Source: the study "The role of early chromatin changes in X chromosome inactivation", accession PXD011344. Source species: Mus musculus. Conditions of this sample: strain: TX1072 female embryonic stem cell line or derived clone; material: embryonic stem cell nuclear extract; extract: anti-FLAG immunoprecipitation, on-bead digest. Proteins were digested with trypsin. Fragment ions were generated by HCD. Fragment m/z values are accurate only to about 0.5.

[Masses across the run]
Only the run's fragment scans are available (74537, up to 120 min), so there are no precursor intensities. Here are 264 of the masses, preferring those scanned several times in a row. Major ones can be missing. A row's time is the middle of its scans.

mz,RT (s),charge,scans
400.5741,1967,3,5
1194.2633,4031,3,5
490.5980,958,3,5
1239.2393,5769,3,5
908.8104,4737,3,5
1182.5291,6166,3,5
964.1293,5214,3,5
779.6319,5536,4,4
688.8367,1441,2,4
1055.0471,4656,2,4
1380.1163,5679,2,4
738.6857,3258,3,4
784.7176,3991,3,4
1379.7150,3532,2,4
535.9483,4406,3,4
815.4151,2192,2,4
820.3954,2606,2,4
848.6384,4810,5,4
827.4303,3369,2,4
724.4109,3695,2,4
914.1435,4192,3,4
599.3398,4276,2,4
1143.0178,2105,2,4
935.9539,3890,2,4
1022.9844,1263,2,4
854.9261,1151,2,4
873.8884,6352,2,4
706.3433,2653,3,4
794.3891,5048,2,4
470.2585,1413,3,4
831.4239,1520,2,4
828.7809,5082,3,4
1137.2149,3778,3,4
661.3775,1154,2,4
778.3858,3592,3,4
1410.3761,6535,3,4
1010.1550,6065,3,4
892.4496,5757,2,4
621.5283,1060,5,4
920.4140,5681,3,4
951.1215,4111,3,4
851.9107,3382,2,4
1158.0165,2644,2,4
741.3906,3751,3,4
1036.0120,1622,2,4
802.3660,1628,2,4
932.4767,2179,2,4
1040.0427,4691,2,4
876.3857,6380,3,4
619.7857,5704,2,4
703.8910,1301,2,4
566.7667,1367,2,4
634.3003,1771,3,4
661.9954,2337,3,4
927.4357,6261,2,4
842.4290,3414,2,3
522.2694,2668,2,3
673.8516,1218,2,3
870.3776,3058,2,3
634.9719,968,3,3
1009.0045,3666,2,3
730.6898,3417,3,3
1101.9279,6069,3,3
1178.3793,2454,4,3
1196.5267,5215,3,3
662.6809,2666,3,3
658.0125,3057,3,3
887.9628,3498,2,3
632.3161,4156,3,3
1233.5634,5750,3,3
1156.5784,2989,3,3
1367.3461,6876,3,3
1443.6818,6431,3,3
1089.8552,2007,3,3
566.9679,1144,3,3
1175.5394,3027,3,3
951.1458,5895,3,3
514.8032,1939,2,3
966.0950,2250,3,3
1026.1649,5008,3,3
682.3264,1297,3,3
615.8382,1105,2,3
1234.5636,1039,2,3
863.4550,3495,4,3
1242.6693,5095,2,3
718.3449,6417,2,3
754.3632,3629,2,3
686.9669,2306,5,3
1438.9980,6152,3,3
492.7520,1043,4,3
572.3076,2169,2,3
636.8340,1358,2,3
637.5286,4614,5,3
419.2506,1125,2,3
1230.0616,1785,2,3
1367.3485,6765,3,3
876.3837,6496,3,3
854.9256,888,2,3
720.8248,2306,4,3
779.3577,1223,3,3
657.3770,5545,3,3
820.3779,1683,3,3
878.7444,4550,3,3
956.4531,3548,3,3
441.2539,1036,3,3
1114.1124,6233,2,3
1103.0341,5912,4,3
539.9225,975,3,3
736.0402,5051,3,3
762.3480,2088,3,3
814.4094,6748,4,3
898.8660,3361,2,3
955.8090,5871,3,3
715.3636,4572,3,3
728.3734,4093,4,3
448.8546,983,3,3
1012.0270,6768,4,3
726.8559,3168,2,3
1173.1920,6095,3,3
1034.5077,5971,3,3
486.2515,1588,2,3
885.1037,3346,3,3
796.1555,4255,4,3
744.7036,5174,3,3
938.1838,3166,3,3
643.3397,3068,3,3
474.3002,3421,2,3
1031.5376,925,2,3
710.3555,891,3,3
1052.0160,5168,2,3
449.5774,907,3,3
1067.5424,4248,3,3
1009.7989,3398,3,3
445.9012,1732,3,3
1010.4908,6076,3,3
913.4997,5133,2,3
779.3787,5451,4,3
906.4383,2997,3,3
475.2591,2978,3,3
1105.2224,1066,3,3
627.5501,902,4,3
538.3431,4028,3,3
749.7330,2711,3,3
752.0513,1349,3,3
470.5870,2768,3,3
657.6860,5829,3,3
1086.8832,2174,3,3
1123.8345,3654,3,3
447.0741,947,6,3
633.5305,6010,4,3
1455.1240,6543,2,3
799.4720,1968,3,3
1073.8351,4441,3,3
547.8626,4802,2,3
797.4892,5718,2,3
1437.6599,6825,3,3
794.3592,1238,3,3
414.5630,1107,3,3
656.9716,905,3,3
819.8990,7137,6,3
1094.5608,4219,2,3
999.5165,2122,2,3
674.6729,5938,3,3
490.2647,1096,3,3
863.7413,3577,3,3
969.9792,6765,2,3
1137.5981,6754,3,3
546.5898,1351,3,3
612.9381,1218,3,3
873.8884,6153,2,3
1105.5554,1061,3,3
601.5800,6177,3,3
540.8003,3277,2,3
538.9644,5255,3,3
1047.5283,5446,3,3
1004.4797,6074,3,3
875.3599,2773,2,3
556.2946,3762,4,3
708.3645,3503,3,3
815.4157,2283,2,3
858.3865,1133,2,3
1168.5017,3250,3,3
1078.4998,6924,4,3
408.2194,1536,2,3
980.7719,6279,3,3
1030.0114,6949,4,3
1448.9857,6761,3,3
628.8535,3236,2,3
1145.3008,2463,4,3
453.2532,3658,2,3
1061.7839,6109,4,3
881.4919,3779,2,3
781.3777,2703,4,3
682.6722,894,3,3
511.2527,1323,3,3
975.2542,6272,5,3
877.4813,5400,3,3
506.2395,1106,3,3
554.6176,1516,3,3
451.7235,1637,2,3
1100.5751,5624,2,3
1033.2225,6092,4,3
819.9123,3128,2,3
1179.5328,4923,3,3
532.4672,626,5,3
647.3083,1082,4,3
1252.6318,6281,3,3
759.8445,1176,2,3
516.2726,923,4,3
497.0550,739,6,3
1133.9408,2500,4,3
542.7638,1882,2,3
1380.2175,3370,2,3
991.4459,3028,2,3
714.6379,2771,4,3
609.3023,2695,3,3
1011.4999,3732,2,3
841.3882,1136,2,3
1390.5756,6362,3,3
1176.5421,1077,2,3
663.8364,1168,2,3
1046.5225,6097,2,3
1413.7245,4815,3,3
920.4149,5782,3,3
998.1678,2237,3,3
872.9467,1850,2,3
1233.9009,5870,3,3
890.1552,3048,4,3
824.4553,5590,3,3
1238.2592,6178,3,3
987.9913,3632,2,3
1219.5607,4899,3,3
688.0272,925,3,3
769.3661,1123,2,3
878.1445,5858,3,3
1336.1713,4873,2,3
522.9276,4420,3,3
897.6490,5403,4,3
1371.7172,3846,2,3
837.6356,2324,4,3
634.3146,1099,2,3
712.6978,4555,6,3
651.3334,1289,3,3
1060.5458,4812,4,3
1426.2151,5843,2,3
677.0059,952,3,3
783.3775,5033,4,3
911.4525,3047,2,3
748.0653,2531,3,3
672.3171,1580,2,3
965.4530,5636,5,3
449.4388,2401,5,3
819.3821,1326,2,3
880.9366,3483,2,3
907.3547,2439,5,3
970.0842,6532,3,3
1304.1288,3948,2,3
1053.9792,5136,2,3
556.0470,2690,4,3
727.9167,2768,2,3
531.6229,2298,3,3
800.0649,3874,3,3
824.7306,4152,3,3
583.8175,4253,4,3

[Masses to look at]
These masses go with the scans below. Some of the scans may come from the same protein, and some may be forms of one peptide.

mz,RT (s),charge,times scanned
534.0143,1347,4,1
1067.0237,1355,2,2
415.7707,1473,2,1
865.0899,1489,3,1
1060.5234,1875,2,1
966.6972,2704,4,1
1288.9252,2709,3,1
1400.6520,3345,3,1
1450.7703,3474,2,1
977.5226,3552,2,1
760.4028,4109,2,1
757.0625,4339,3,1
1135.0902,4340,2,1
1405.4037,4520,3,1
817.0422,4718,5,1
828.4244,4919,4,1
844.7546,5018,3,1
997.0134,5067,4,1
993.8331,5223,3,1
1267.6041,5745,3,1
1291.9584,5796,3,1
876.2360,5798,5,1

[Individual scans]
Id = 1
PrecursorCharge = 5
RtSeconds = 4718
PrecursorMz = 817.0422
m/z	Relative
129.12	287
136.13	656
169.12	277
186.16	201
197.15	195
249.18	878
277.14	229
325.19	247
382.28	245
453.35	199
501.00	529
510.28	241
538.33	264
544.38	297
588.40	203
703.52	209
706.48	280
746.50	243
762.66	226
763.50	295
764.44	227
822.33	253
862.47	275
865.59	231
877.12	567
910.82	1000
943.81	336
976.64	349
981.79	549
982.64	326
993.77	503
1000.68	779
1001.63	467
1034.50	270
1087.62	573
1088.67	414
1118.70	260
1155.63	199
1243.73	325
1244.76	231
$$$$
Putative IDs:
1. YIPVQQGPVGVNVTYGGDHIPKSPFSVGVSPSLDLSKIK selected as M+1 [0.80]
Protein: Filamin-A (Flna, Q8BTM8), if the peptide is right
Ion assignments:
- 129.12: y1-H2O
- 136.13: immonium Y
- 249.18: a2
- 277.14: b2
- 501.00: y9²⁺
- 544.38: y10²⁺
- 588.40: y5
- 703.52: y6
- 746.50: y21³⁺
- 865.59: b8-H2O or b17²⁺
- 877.12: y25³⁺
- 910.82: y26³⁺
- 943.81: y27³⁺
- 981.79: y28³⁺
- 993.77: y19²⁺
- 1000.68: y9
- 1001.63: y9+i
- 1087.62: y10
- 1088.67: y10+i
- 1118.70: y21²⁺
- 1243.73: y12
- 1244.76: y12+i

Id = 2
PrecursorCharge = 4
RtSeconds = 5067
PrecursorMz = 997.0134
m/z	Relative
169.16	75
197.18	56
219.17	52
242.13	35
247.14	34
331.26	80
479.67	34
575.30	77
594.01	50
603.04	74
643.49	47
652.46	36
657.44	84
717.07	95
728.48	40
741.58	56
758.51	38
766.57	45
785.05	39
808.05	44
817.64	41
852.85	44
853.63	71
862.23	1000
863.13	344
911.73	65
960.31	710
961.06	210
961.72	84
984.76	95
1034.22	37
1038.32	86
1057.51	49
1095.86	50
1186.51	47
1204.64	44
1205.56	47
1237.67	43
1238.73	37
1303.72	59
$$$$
Putative IDs:
1. FVPREEGPYEVEVTYDGVPVPGSPFPLEAVAPTKPSK [0.99]
Protein: Filamin-A (Flna, Q8BTM8)
Ion assignments:
- 219.17: a2
- 247.14: b2
- 331.26: y3
- 603.04: b10²⁺
- 652.46: b11²⁺
- 657.44: y6
- 717.07: b12²⁺
- 728.48: y7
- 758.51: b6
- 766.57: b13²⁺
- 862.23: y17²⁺
- 911.73: y18²⁺
- 960.31: y19²⁺
- 984.76: b17²⁺
- 1034.22: b18²⁺
- 1038.32: y21²⁺
- 1057.51: b9-H2O
- 1095.86: y22²⁺
- 1186.51: b10-H2O
- 1204.64: b10
- 1237.67: y12
- 1238.73: y12+i
- 1303.72: b11

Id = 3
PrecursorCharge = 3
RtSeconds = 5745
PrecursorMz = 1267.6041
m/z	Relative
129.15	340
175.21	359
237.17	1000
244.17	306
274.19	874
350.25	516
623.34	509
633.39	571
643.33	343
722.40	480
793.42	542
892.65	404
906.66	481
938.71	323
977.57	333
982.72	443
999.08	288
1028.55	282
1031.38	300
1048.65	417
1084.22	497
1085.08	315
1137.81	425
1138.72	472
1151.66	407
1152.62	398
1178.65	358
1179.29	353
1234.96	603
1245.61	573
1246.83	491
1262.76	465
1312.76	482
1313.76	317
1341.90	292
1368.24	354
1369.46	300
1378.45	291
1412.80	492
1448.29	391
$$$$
Putative IDs:
1. VHLDSAVALAAESPVNMMPWQGDTNN[Deamidated]MIDRFDVR [0.20]
2. VHLDSAVALAAESPVNMMPWQGDTN[Deamidated]NMIDRFDVR [0.20]
3. VHLDSAVALAAESPVNMMPWQ[Deamidated]GDTNNMIDRFDVR [0.20]
4. VHLDSAVALAAESPVN[Deamidated]MMPWQGDTNNMIDRFDVR [0.10]
Protein: CLK4-associating serine/arginine rich protein (Clasrp, Q8CFC7), if the peptide is right
Ion assignments under the best match:
- 175.21: y1
- 237.17: b2
- 274.19: y2
- 350.25: b3
- 623.34: b6
- 722.40: b7
- 793.42: b8
- 906.66: b9
- 977.57: b10
- 1048.65: b11 or y17²⁺
- 1084.22: y29³⁺
- 1234.96: y33³⁺
- 1312.76: y22²⁺
- 1412.80: y24²⁺
- 1448.29: y25²⁺

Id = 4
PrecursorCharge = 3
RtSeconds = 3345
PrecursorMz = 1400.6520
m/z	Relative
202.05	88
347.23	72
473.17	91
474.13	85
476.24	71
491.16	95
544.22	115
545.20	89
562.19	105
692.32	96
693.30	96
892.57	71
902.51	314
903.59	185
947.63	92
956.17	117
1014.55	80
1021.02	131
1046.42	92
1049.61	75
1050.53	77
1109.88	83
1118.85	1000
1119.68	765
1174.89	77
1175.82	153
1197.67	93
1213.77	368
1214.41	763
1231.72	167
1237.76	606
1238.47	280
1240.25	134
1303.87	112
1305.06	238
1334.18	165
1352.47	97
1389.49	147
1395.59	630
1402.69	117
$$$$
Putative IDs:
1. SNSSDAPGEESSSETEKEIPVEQKEGAFSNFPISEETVK [0.90]
Protein: Nucleolar RNA helicase 2 (Ddx21, Q9JIK5)
Ion assignments:
- 202.05: b2
- 347.23: y3
- 473.17: b5-H2O
- 476.24: y4
- 491.16: b5
- 544.22: b6-H2O
- 562.19: b6
- 692.32: y6
- 902.51: y8
- 903.59: y8+i
- 956.17: y17²⁺ or b10-H2O
- 1049.61: y9
- 1118.85: y20²⁺
- 1174.89: y21²⁺
- 1213.77: y33³⁺
- 1237.76: y34³⁺
- 1303.87: y23²⁺

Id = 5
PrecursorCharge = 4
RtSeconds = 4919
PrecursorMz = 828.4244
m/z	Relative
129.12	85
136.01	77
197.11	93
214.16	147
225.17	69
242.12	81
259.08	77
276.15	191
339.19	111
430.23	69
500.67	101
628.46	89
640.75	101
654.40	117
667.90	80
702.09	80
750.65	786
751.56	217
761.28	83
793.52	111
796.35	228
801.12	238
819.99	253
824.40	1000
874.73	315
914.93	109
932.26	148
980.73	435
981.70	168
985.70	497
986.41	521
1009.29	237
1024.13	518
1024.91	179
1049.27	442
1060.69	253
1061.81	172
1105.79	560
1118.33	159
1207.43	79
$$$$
Putative IDs:
1. QLDPSRLPGINCGPDFTPSFANLGRPALSNR [0.90]
Protein: Eukaryotic translation initiation factor 4 gamma 1 (Eif4g1, Q6NZJ6)
Ion assignments:
- 214.16: a2
- 225.17: b2-NH3
- 242.12: b2
- 339.19: b3-H2O
- 654.40: y18³⁺
- 702.09: y13²⁺
- 750.65: y14²⁺
- 793.52: b7-NH3
- 796.35: y7-NH3 or y23-H2O³⁺
- 801.12: y15²⁺
- 874.73: y16²⁺
- 932.26: y17²⁺
- 980.73: y18²⁺
- 985.70: y28³⁺
- 1009.29: y19²⁺
- 1024.13: y29³⁺
- 1060.69: y20²⁺

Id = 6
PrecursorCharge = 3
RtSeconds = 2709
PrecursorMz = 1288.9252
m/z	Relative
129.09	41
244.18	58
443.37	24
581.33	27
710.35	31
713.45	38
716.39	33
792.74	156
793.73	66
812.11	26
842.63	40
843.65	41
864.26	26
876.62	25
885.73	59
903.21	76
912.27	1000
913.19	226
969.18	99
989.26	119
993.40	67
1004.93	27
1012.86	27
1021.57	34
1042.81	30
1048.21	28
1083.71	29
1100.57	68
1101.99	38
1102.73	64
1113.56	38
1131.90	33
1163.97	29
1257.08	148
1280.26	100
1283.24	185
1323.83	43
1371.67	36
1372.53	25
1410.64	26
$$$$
Putative IDs:
1. DLDENEVERPEEENASAN[Deamidated]PPSGIEEEAAENGVAKPK [0.40]
2. DLDENEVERPEEENASANPPSGIEEEAAENGVAKPK selected as M+1 [0.15]
3. DLDENEVERPEEEN[Deamidated]ASANPPSGIEEEAAENGVAKPK [0.15]
4. DLDENEVER[Deamidated]PEEENASANPPSGIEEEAAENGVAKPK [0.05]
Protein: Pre-mRNA 3'-end-processing factor FIP1 (Fip1l1, Q9D824), if the peptide is right
Ion assignments under the best match:
- 129.09: y1-H2O
- 244.18: y2
- 443.37: y4
- 581.33: y6-H2O
- 713.45: y7
- 716.39: b6
- 792.74: b13²⁺
- 842.63: y8
- 912.27: y18²⁺
- 1004.93: y20²⁺
- 1100.57: b9
- 1113.56: y11
- 1283.24: precursor-H2O³⁺
- 1371.67: y13
- 1372.53: y13+i

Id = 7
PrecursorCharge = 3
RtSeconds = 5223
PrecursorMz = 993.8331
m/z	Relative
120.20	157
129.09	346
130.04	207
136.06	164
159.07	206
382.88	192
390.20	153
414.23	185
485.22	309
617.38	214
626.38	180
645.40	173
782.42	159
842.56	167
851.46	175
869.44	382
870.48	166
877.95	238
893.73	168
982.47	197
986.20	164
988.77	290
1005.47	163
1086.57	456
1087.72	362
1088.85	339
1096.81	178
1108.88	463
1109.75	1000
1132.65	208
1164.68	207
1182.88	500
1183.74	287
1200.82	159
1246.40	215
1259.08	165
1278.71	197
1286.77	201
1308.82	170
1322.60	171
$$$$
Putative IDs: unidentified

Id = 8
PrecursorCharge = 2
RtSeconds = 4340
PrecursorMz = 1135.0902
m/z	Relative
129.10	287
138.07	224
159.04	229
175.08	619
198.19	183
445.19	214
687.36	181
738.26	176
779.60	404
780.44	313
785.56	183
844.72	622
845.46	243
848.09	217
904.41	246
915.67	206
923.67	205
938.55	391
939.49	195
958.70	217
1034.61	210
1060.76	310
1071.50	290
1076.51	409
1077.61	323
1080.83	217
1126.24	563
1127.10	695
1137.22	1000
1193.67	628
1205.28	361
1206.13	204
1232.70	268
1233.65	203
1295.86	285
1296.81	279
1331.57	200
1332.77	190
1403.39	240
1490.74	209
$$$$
Putative IDs:
1. AGGPGLERAEVGVPAEFGIWTR [0.90]
Protein: Filamin-A (Flna, Q8BTM8)
Ion assignments:
- 129.10: b2
- 159.04: immonium W
- 175.08: y1
- 445.19: y3-NH3
- 738.26: b8
- 779.60: y6
- 844.72: y15²⁺
- 848.09: b18²⁺
- 904.41: b19²⁺
- 938.55: b10
- 939.49: b10+i
- 1071.50: y20²⁺
- 1076.51: y9
- 1077.61: y9+i
- 1126.24: precursor-H2O²⁺
- 1193.67: b13
- 1232.70: y11
- 1233.65: y11+i
- 1490.74: b16

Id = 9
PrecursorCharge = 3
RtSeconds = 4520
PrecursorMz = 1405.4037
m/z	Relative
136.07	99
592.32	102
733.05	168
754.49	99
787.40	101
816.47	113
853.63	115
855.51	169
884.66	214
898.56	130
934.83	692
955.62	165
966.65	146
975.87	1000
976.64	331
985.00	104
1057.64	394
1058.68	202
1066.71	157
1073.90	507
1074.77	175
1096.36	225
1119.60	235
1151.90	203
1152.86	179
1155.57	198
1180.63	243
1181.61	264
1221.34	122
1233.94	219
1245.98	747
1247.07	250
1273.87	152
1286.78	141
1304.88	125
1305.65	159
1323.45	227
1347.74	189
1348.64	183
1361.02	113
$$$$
Putative IDs:
1. FVPREEGPYEVEVTYDGVPVPGSPFPLEAVAPTKPSKVK selected as M+2 [0.90]
Protein: Filamin-A (Flna, Q8BTM8)
Ion assignments:
- 136.07: immonium Y
- 733.05: y14²⁺
- 787.40: y7 or a7
- 884.66: y8
- 898.56: b15²⁺ or y17²⁺
- 955.62: y9
- 966.65: y19-H2O²⁺
- 975.87: y19²⁺
- 1057.64: b9-H2O
- 1058.68: b9-H2O+i
- 1073.90: y21²⁺
- 1151.90: y23²⁺
- 1180.63: b21²⁺

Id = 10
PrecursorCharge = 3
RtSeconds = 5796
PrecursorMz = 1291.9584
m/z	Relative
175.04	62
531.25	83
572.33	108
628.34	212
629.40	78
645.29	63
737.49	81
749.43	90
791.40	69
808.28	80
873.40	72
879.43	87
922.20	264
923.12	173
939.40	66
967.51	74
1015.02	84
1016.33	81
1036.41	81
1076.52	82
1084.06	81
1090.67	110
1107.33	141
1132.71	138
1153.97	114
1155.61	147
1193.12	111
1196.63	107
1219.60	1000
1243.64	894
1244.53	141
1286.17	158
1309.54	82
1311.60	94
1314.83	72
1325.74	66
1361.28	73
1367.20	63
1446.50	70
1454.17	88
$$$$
Putative IDs:
1. AFPYGNVAFPHLTSSAPSWPSLVDTTKQWDYYAR selected as M+1 [0.55]
2. AFPYGNVAFPHLTSSAPSWPSLVDTTKQ[Deamidated]WDYYAR [0.15]
Protein: Pre-mRNA 3'-end-processing factor FIP1 (Fip1l1, Q9D824), if the peptide is right
Ion assignments under the best match:
- 175.04: y1
- 572.33: y4
- 749.43: b7
- 791.40: y20³⁺
- 873.40: y6
- 879.43: b17²⁺
- 922.20: y15²⁺
- 939.40: a9
- 967.51: b9
- 1015.02: y16²⁺
- 1016.33: b19²⁺
- 1036.41: y27-H2O³⁺ or a10
- 1107.33: y18²⁺
- 1155.61: b22-H2O²⁺ or b31³⁺
- 1314.83: b12
- 1446.50: y11
- 1454.17: y25²⁺

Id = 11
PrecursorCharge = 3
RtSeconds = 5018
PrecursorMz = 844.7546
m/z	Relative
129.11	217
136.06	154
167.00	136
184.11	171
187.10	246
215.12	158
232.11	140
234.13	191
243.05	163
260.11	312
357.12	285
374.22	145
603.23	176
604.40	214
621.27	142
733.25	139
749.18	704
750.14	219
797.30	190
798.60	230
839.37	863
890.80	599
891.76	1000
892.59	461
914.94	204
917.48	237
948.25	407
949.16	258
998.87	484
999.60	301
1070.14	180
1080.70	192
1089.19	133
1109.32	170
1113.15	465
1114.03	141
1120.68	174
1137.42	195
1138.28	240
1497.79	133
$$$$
Putative IDs:
1. QMNYTIGEVPISFVDRVYGESK [0.90]
Protein: Dolichol-phosphate mannosyltransferase subunit 1 (Dpm1, O70152)
Ion assignments:
- 129.11: y1-H2O
- 136.06: immonium Y
- 232.11: a2
- 234.13: y2
- 243.05: b2-NH3
- 260.11: b2
- 357.12: b3-NH3
- 374.22: b3
- 621.27: b5-NH3
- 733.25: b6-H2O
- 749.18: y13²⁺
- 798.60: y14²⁺
- 891.76: y16²⁺
- 948.25: y17²⁺
- 998.87: y18²⁺
- 1137.42: y20²⁺

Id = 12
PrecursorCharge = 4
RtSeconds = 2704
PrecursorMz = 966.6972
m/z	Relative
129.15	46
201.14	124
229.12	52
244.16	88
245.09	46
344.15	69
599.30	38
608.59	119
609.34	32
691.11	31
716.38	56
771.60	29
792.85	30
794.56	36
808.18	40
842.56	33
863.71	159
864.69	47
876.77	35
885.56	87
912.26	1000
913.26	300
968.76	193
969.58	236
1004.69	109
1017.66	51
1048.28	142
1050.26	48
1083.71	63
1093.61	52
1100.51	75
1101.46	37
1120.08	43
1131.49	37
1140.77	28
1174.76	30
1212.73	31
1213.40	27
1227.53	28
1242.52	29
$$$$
Putative IDs:
1. DLDENEVERPEEENASANPPSGIEEEAAENGVAKPK [0.99]
Protein: Pre-mRNA 3'-end-processing factor FIP1 (Fip1l1, Q9D824)
Ion assignments:
- 129.15: y1-H2O
- 201.14: a2
- 229.12: b2
- 244.16: y2
- 344.15: b3
- 608.59: y18³⁺
- 716.38: b6
- 771.60: y15²⁺
- 792.85: b13²⁺
- 842.56: y8
- 863.71: y17²⁺
- 885.56: b15²⁺
- 912.26: y18²⁺
- 1004.69: y20²⁺
- 1048.28: y21²⁺
- 1083.71: y22²⁺
- 1100.51: b9
- 1101.46: b9+i
- 1140.77: y23²⁺
- 1242.52: y12

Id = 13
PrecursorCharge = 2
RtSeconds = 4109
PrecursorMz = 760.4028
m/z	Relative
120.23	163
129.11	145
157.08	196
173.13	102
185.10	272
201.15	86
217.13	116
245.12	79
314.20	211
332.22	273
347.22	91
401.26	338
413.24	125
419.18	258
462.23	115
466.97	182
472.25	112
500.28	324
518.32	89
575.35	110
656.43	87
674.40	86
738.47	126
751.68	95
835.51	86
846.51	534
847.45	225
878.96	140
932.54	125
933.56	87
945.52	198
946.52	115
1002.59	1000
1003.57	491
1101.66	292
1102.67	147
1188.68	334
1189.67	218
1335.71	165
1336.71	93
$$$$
Putative IDs:
1. SPFSVGVSPSLDLSK [0.99]
Protein: Filamin-A (Flna, Q8BTM8)
Ion assignments:
- 120.23: immonium F
- 129.11: y1-H2O
- 157.08: a2
- 185.10: b2
- 217.13: y2-NH3
- 314.20: b3-H2O
- 332.22: b3
- 347.22: y3
- 401.26: b4-H2O
- 419.18: b4
- 462.23: y4
- 500.28: b5-H2O
- 518.32: b5
- 575.35: b6 or y5
- 656.43: b7-H2O
- 674.40: b7
- 751.68: precursor-H2O²⁺
- 846.51: y8
- 847.45: y8+i
- 945.52: y9 or b10
- 1002.59: y10
- 1003.57: y10+i
- 1101.66: y11
- 1102.67: y11+i
- 1188.68: y12
- 1189.67: y12+i
- 1335.71: y13
- 1336.71: y13+i

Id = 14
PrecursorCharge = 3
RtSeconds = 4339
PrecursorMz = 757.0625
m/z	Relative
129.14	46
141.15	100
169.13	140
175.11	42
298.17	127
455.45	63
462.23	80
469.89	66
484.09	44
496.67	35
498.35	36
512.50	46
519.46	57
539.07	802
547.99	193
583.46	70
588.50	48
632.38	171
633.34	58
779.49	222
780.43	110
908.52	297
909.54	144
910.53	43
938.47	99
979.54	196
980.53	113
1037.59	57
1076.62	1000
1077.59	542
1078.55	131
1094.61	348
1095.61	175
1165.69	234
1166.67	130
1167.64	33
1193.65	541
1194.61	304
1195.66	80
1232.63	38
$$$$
Same neutral mass as scan 8, in a different charge state and at about the same time. Shared peaks include scan 8's b2, b10, b13, y1, y6, y9 and y11.
Putative IDs:
1. AGGPGLERAEVGVPAEFGIWTR [0.99]
Protein: Filamin-A (Flna, Q8BTM8)
Ion assignments:
- 129.14: b2
- 169.13: b3-NH3
- 175.11: y1
- 462.23: y3
- 469.89: b10²⁺
- 519.46: b11²⁺
- 539.07: y9²⁺ or b12-H2O²⁺
- 547.99: b12²⁺
- 632.38: y5
- 633.34: y5+i
- 779.49: y6
- 780.43: y6+i
- 908.52: y7
- 909.54: y7+i
- 938.47: b10
- 979.54: y8
- 980.53: y8+i
- 1037.59: b11
- 1076.62: y9
- 1077.59: y9+i
- 1094.61: b12
- 1095.61: b12+i
- 1165.69: a13
- 1193.65: b13
- 1194.61: b13+i
- 1232.63: y11

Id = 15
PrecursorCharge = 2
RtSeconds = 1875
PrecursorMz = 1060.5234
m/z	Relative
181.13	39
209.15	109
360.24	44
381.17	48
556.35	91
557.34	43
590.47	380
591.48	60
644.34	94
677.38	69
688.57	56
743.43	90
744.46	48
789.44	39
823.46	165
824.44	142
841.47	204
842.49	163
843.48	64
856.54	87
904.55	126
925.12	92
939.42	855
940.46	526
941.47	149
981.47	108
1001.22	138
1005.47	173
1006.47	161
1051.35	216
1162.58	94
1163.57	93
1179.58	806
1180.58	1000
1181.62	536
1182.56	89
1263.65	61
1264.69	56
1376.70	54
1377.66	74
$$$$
Putative IDs:
1. HATGNYVIIMDADLSHHPK selected as M+1 [0.65]
Protein: Dolichol-phosphate mannosyltransferase subunit 1 (Dpm1, O70152), if the peptide is right
Ion assignments:
- 181.13: a2
- 209.15: b2
- 381.17: y3
- 644.34: b6
- 743.43: b7
- 744.46: b7+i
- 856.54: b8
- 904.55: y8
- 1051.35: precursor-H2O²⁺
- 1263.65: y11
- 1264.69: y11+i
- 1376.70: y12

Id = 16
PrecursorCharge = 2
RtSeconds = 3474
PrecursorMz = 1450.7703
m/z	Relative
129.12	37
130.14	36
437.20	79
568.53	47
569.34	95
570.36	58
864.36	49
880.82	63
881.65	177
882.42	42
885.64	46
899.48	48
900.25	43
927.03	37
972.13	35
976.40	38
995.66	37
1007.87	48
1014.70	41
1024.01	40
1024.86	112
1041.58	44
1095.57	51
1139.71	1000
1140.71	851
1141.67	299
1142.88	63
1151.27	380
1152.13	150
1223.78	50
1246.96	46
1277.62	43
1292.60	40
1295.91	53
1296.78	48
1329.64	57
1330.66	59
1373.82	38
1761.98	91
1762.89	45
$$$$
Putative IDs: no reliable match

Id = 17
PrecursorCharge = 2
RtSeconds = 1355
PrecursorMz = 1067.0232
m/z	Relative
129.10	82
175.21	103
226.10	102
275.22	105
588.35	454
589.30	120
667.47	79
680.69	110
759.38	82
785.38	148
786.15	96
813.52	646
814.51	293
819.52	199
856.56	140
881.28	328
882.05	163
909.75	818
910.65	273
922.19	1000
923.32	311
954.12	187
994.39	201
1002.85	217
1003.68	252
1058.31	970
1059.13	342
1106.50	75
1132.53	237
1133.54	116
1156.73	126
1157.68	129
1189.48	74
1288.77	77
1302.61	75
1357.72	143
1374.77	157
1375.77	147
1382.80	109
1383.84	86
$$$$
Putative IDs:
1. LGSDGAEESMETLPKPSEKK [0.90]
Protein: Nucleolar RNA helicase 2 (Ddx21, Q9JIK5)
Ion assignments:
- 129.10: y1-H2O
- 275.22: y2
- 588.35: y5
- 589.30: y5+i
- 759.38: b8
- 813.52: y7
- 814.51: y7+i
- 881.28: y16²⁺
- 1058.31: precursor-H2O²⁺
- 1106.50: b11
- 1156.73: y10
- 1189.48: b12-H2O
- 1302.61: b13-H2O
- 1357.72: y12-NH3
- 1374.77: y12
- 1375.77: y12+i

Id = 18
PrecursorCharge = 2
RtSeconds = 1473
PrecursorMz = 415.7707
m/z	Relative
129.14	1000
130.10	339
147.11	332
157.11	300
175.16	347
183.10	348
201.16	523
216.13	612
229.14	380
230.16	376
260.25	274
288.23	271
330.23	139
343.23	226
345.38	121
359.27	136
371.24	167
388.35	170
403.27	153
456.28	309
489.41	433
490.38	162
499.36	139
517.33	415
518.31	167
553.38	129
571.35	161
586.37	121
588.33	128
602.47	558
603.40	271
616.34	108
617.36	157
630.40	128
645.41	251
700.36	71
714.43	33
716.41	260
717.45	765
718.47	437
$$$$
Putative IDs:
1. LDLTKLK [0.98]
Protein: Nucleolar RNA helicase 2 (Ddx21, Q9JIK5)
Ion assignments:
- 129.14: y1-H2O
- 147.11: y1
- 201.16: a2
- 229.14: b2
- 260.25: y2
- 359.27: y6²⁺
- 371.24: y3-NH3
- 388.35: y3
- 489.41: y4
- 490.38: y4+i
- 553.38: b5-H2O
- 571.35: b5
- 602.47: y5
- 603.40: y5+i
- 700.36: y6-NH3
- 717.45: y6
- 718.47: y6+i

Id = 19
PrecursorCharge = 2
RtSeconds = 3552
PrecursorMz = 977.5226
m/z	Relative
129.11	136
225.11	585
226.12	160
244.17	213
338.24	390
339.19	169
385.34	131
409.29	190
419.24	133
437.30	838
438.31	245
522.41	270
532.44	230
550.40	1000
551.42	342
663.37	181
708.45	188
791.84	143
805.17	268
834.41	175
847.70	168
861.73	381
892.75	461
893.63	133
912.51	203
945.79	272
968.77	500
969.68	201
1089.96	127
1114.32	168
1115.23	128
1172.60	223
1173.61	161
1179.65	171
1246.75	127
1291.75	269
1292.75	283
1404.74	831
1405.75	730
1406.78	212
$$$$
Putative IDs:
1. HSLVLPQGGVEEHGPAITL [0.90]
Protein: Partitioning defective 6 homolog gamma (Pard6g, Q9JK84)
Ion assignments:
- 225.11: b2
- 338.24: b3
- 409.29: a4
- 419.24: b4-H2O
- 437.30: b4
- 438.31: b4+i
- 522.41: a5
- 532.44: b5-H2O
- 550.40: b5
- 551.42: b5+i
- 708.45: y7
- 805.17: b16²⁺
- 861.73: b17²⁺
- 968.77: precursor-H2O²⁺
- 1179.65: y12
- 1246.75: b12
- 1404.74: y14
- 1405.75: y14+i

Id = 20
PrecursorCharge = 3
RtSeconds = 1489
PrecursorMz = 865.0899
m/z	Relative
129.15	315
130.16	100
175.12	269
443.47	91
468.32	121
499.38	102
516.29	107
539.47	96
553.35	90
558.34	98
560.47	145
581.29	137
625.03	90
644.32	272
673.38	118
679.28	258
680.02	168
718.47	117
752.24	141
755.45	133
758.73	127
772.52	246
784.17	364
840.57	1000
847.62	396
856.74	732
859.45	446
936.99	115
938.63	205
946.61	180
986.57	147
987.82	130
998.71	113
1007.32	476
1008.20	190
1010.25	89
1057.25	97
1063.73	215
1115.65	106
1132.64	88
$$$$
Putative IDs:
1. GWSHIHNTWETEETLKQQNVR [0.99]
Protein: Chromodomain-helicase-DNA-binding protein 1 (Chd1, P40201)
Ion assignments:
- 175.12: y1
- 443.47: y7²⁺ or y11-H2O³⁺
- 468.32: b4
- 516.29: y4
- 558.34: y9²⁺
- 560.47: b9²⁺
- 581.29: b5
- 625.03: b10²⁺
- 644.32: y5
- 673.38: y11²⁺
- 718.47: b6
- 755.45: y6-NH3
- 772.52: y6
- 784.17: y19³⁺
- 859.45: precursor-H2O³⁺
- 938.63: y15²⁺
- 986.57: y8
- 1007.32: y16²⁺
- 1063.73: y17²⁺
- 1115.65: y9

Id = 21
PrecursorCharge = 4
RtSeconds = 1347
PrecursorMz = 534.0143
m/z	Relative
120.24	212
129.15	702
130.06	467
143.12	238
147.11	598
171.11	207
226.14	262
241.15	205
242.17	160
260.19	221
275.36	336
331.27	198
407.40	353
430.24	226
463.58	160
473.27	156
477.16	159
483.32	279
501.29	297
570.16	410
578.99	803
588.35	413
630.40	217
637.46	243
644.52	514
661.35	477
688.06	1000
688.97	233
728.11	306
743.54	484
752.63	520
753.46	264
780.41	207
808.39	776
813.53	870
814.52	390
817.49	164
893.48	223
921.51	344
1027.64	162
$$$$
The same neutral mass as scan 17, in a different charge state and at about the same time. Recurring here: scan 17's y2, y5 and y7.
Putative IDs:
1. LGSDGAEESMETLPKPSEKK [0.99]
Protein: Nucleolar RNA helicase 2 (Ddx21, Q9JIK5)
Ion assignments:
- 129.15: y1-H2O
- 143.12: a2
- 147.11: y1
- 171.11: b2
- 241.15: b3-NH3
- 275.36: y2
- 407.40: y7²⁺
- 430.24: b5
- 473.27: y4-H2O or a6
- 483.32: b6-H2O
- 501.29: b6
- 578.99: y10²⁺
- 588.35: y5
- 630.40: b7
- 644.52: y11²⁺
- 688.06: y12²⁺
- 752.63: y13²⁺
- 813.53: y7
- 814.52: y7+i
- 1027.64: y9

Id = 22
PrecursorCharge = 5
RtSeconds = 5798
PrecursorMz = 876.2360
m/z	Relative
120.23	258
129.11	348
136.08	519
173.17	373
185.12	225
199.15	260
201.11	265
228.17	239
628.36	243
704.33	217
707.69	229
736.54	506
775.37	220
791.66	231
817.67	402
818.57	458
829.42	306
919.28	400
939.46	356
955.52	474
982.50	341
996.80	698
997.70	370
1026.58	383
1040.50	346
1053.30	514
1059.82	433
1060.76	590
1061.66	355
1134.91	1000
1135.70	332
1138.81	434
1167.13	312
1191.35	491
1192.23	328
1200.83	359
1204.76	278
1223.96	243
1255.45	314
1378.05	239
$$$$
Putative IDs:
1. GLVQNDFAGISEEQCLYQIYIDELYGGLQRPSEDEKKK selected as M+1 [0.30]
2. GLVQN[Deamidated]DFAGISEEQCLYQIYIDELYGGLQRPSEDEKKK [0.25]
3. GLVQ[Deamidated]NDFAGISEEQCLYQIYIDELYGGLQRPSEDEKKK [0.05]
Protein: CLK4-associating serine/arginine rich protein (Clasrp, Q8CFC7), if the peptide is right
Ion assignments under the best match:
- 120.23: immonium F
- 129.11: y1-H2O
- 136.08: immonium Y
- 707.69: y12²⁺
- 736.54: y13²⁺
- 996.80: y17²⁺
- 1053.30: y18²⁺
- 1134.91: y19²⁺
- 1191.35: y20²⁺
- 1255.45: y21²⁺

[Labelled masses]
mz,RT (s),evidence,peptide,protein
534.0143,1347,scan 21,LGSDGAEESMETLPKPSEKK,Ddx21
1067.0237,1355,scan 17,LGSDGAEESMETLPKPSEKK,Ddx21
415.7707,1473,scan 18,LDLTKLK,Ddx21
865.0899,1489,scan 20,GWSHIHNTWETEETLKQQNVR,Chd1
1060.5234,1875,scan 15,HATGNYVIIMDADLSHHPK selected as M+1 (uncertain),"Dpm1, if the peptide is right"
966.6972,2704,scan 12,DLDENEVERPEEENASANPPSGIEEEAAENGVAKPK,Fip1l1
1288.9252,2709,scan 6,DLDENEVERPEEENASAN[Deamidated]PPSGIEEEAAENGVAKPK (only a guess),"Fip1l1, if the peptide is right"
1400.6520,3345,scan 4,SNSSDAPGEESSSETEKEIPVEQKEGAFSNFPISEETVK,Ddx21
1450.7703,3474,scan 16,unknown,-
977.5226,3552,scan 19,HSLVLPQGGVEEHGPAITL,Pard6g
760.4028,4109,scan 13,SPFSVGVSPSLDLSK,Flna
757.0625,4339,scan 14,AGGPGLERAEVGVPAEFGIWTR,Flna
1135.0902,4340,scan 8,AGGPGLERAEVGVPAEFGIWTR,Flna
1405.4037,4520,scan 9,FVPREEGPYEVEVTYDGVPVPGSPFPLEAVAPTKPSKVK selected as M+2,Flna
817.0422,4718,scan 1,YIPVQQGPVGVNVTYGGDHIPKSPFSVGVSPSLDLSKIK selected as M+1 (uncertain),"Flna, if the peptide is right"
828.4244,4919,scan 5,QLDPSRLPGINCGPDFTPSFANLGRPALSNR,Eif4g1
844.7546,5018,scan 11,QMNYTIGEVPISFVDRVYGESK,Dpm1
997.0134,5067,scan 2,FVPREEGPYEVEVTYDGVPVPGSPFPLEAVAPTKPSK,Flna
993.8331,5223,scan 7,unknown,-
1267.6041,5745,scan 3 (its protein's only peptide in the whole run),VHLDSAVALAAESPVNMMPWQGDTNN[Deamidated]MIDRFDVR (only a guess),"Clasrp, if the peptide is right (rests on one peptide)"
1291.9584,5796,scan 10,AFPYGNVAFPHLTSSAPSWPSLVDTTKQWDYYAR selected as M+1 (uncertain),"Fip1l1, if the peptide is right"
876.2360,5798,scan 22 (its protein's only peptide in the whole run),GLVQNDFAGISEEQCLYQIYIDELYGGLQRPSEDEKKK selected as M+1 (only a guess),"Clasrp, if the peptide is right (rests on one peptide)"

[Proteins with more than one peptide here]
- Scans 2, 8, 9, 13 and 14: 4 peptides of Filamin-A (Flna, Q8BTM8). These scans cover residues 959-973, 1033-1071 and 2243-2264 of its 2647 residues. Scan 1 may belong here too.
- Scans 4, 17, 18 and 21: 3 peptides of Nucleolar RNA helicase 2 (Ddx21, Q9JIK5). These scans cover residues 11-30, 233-271 and 400-406 of its 851 residues.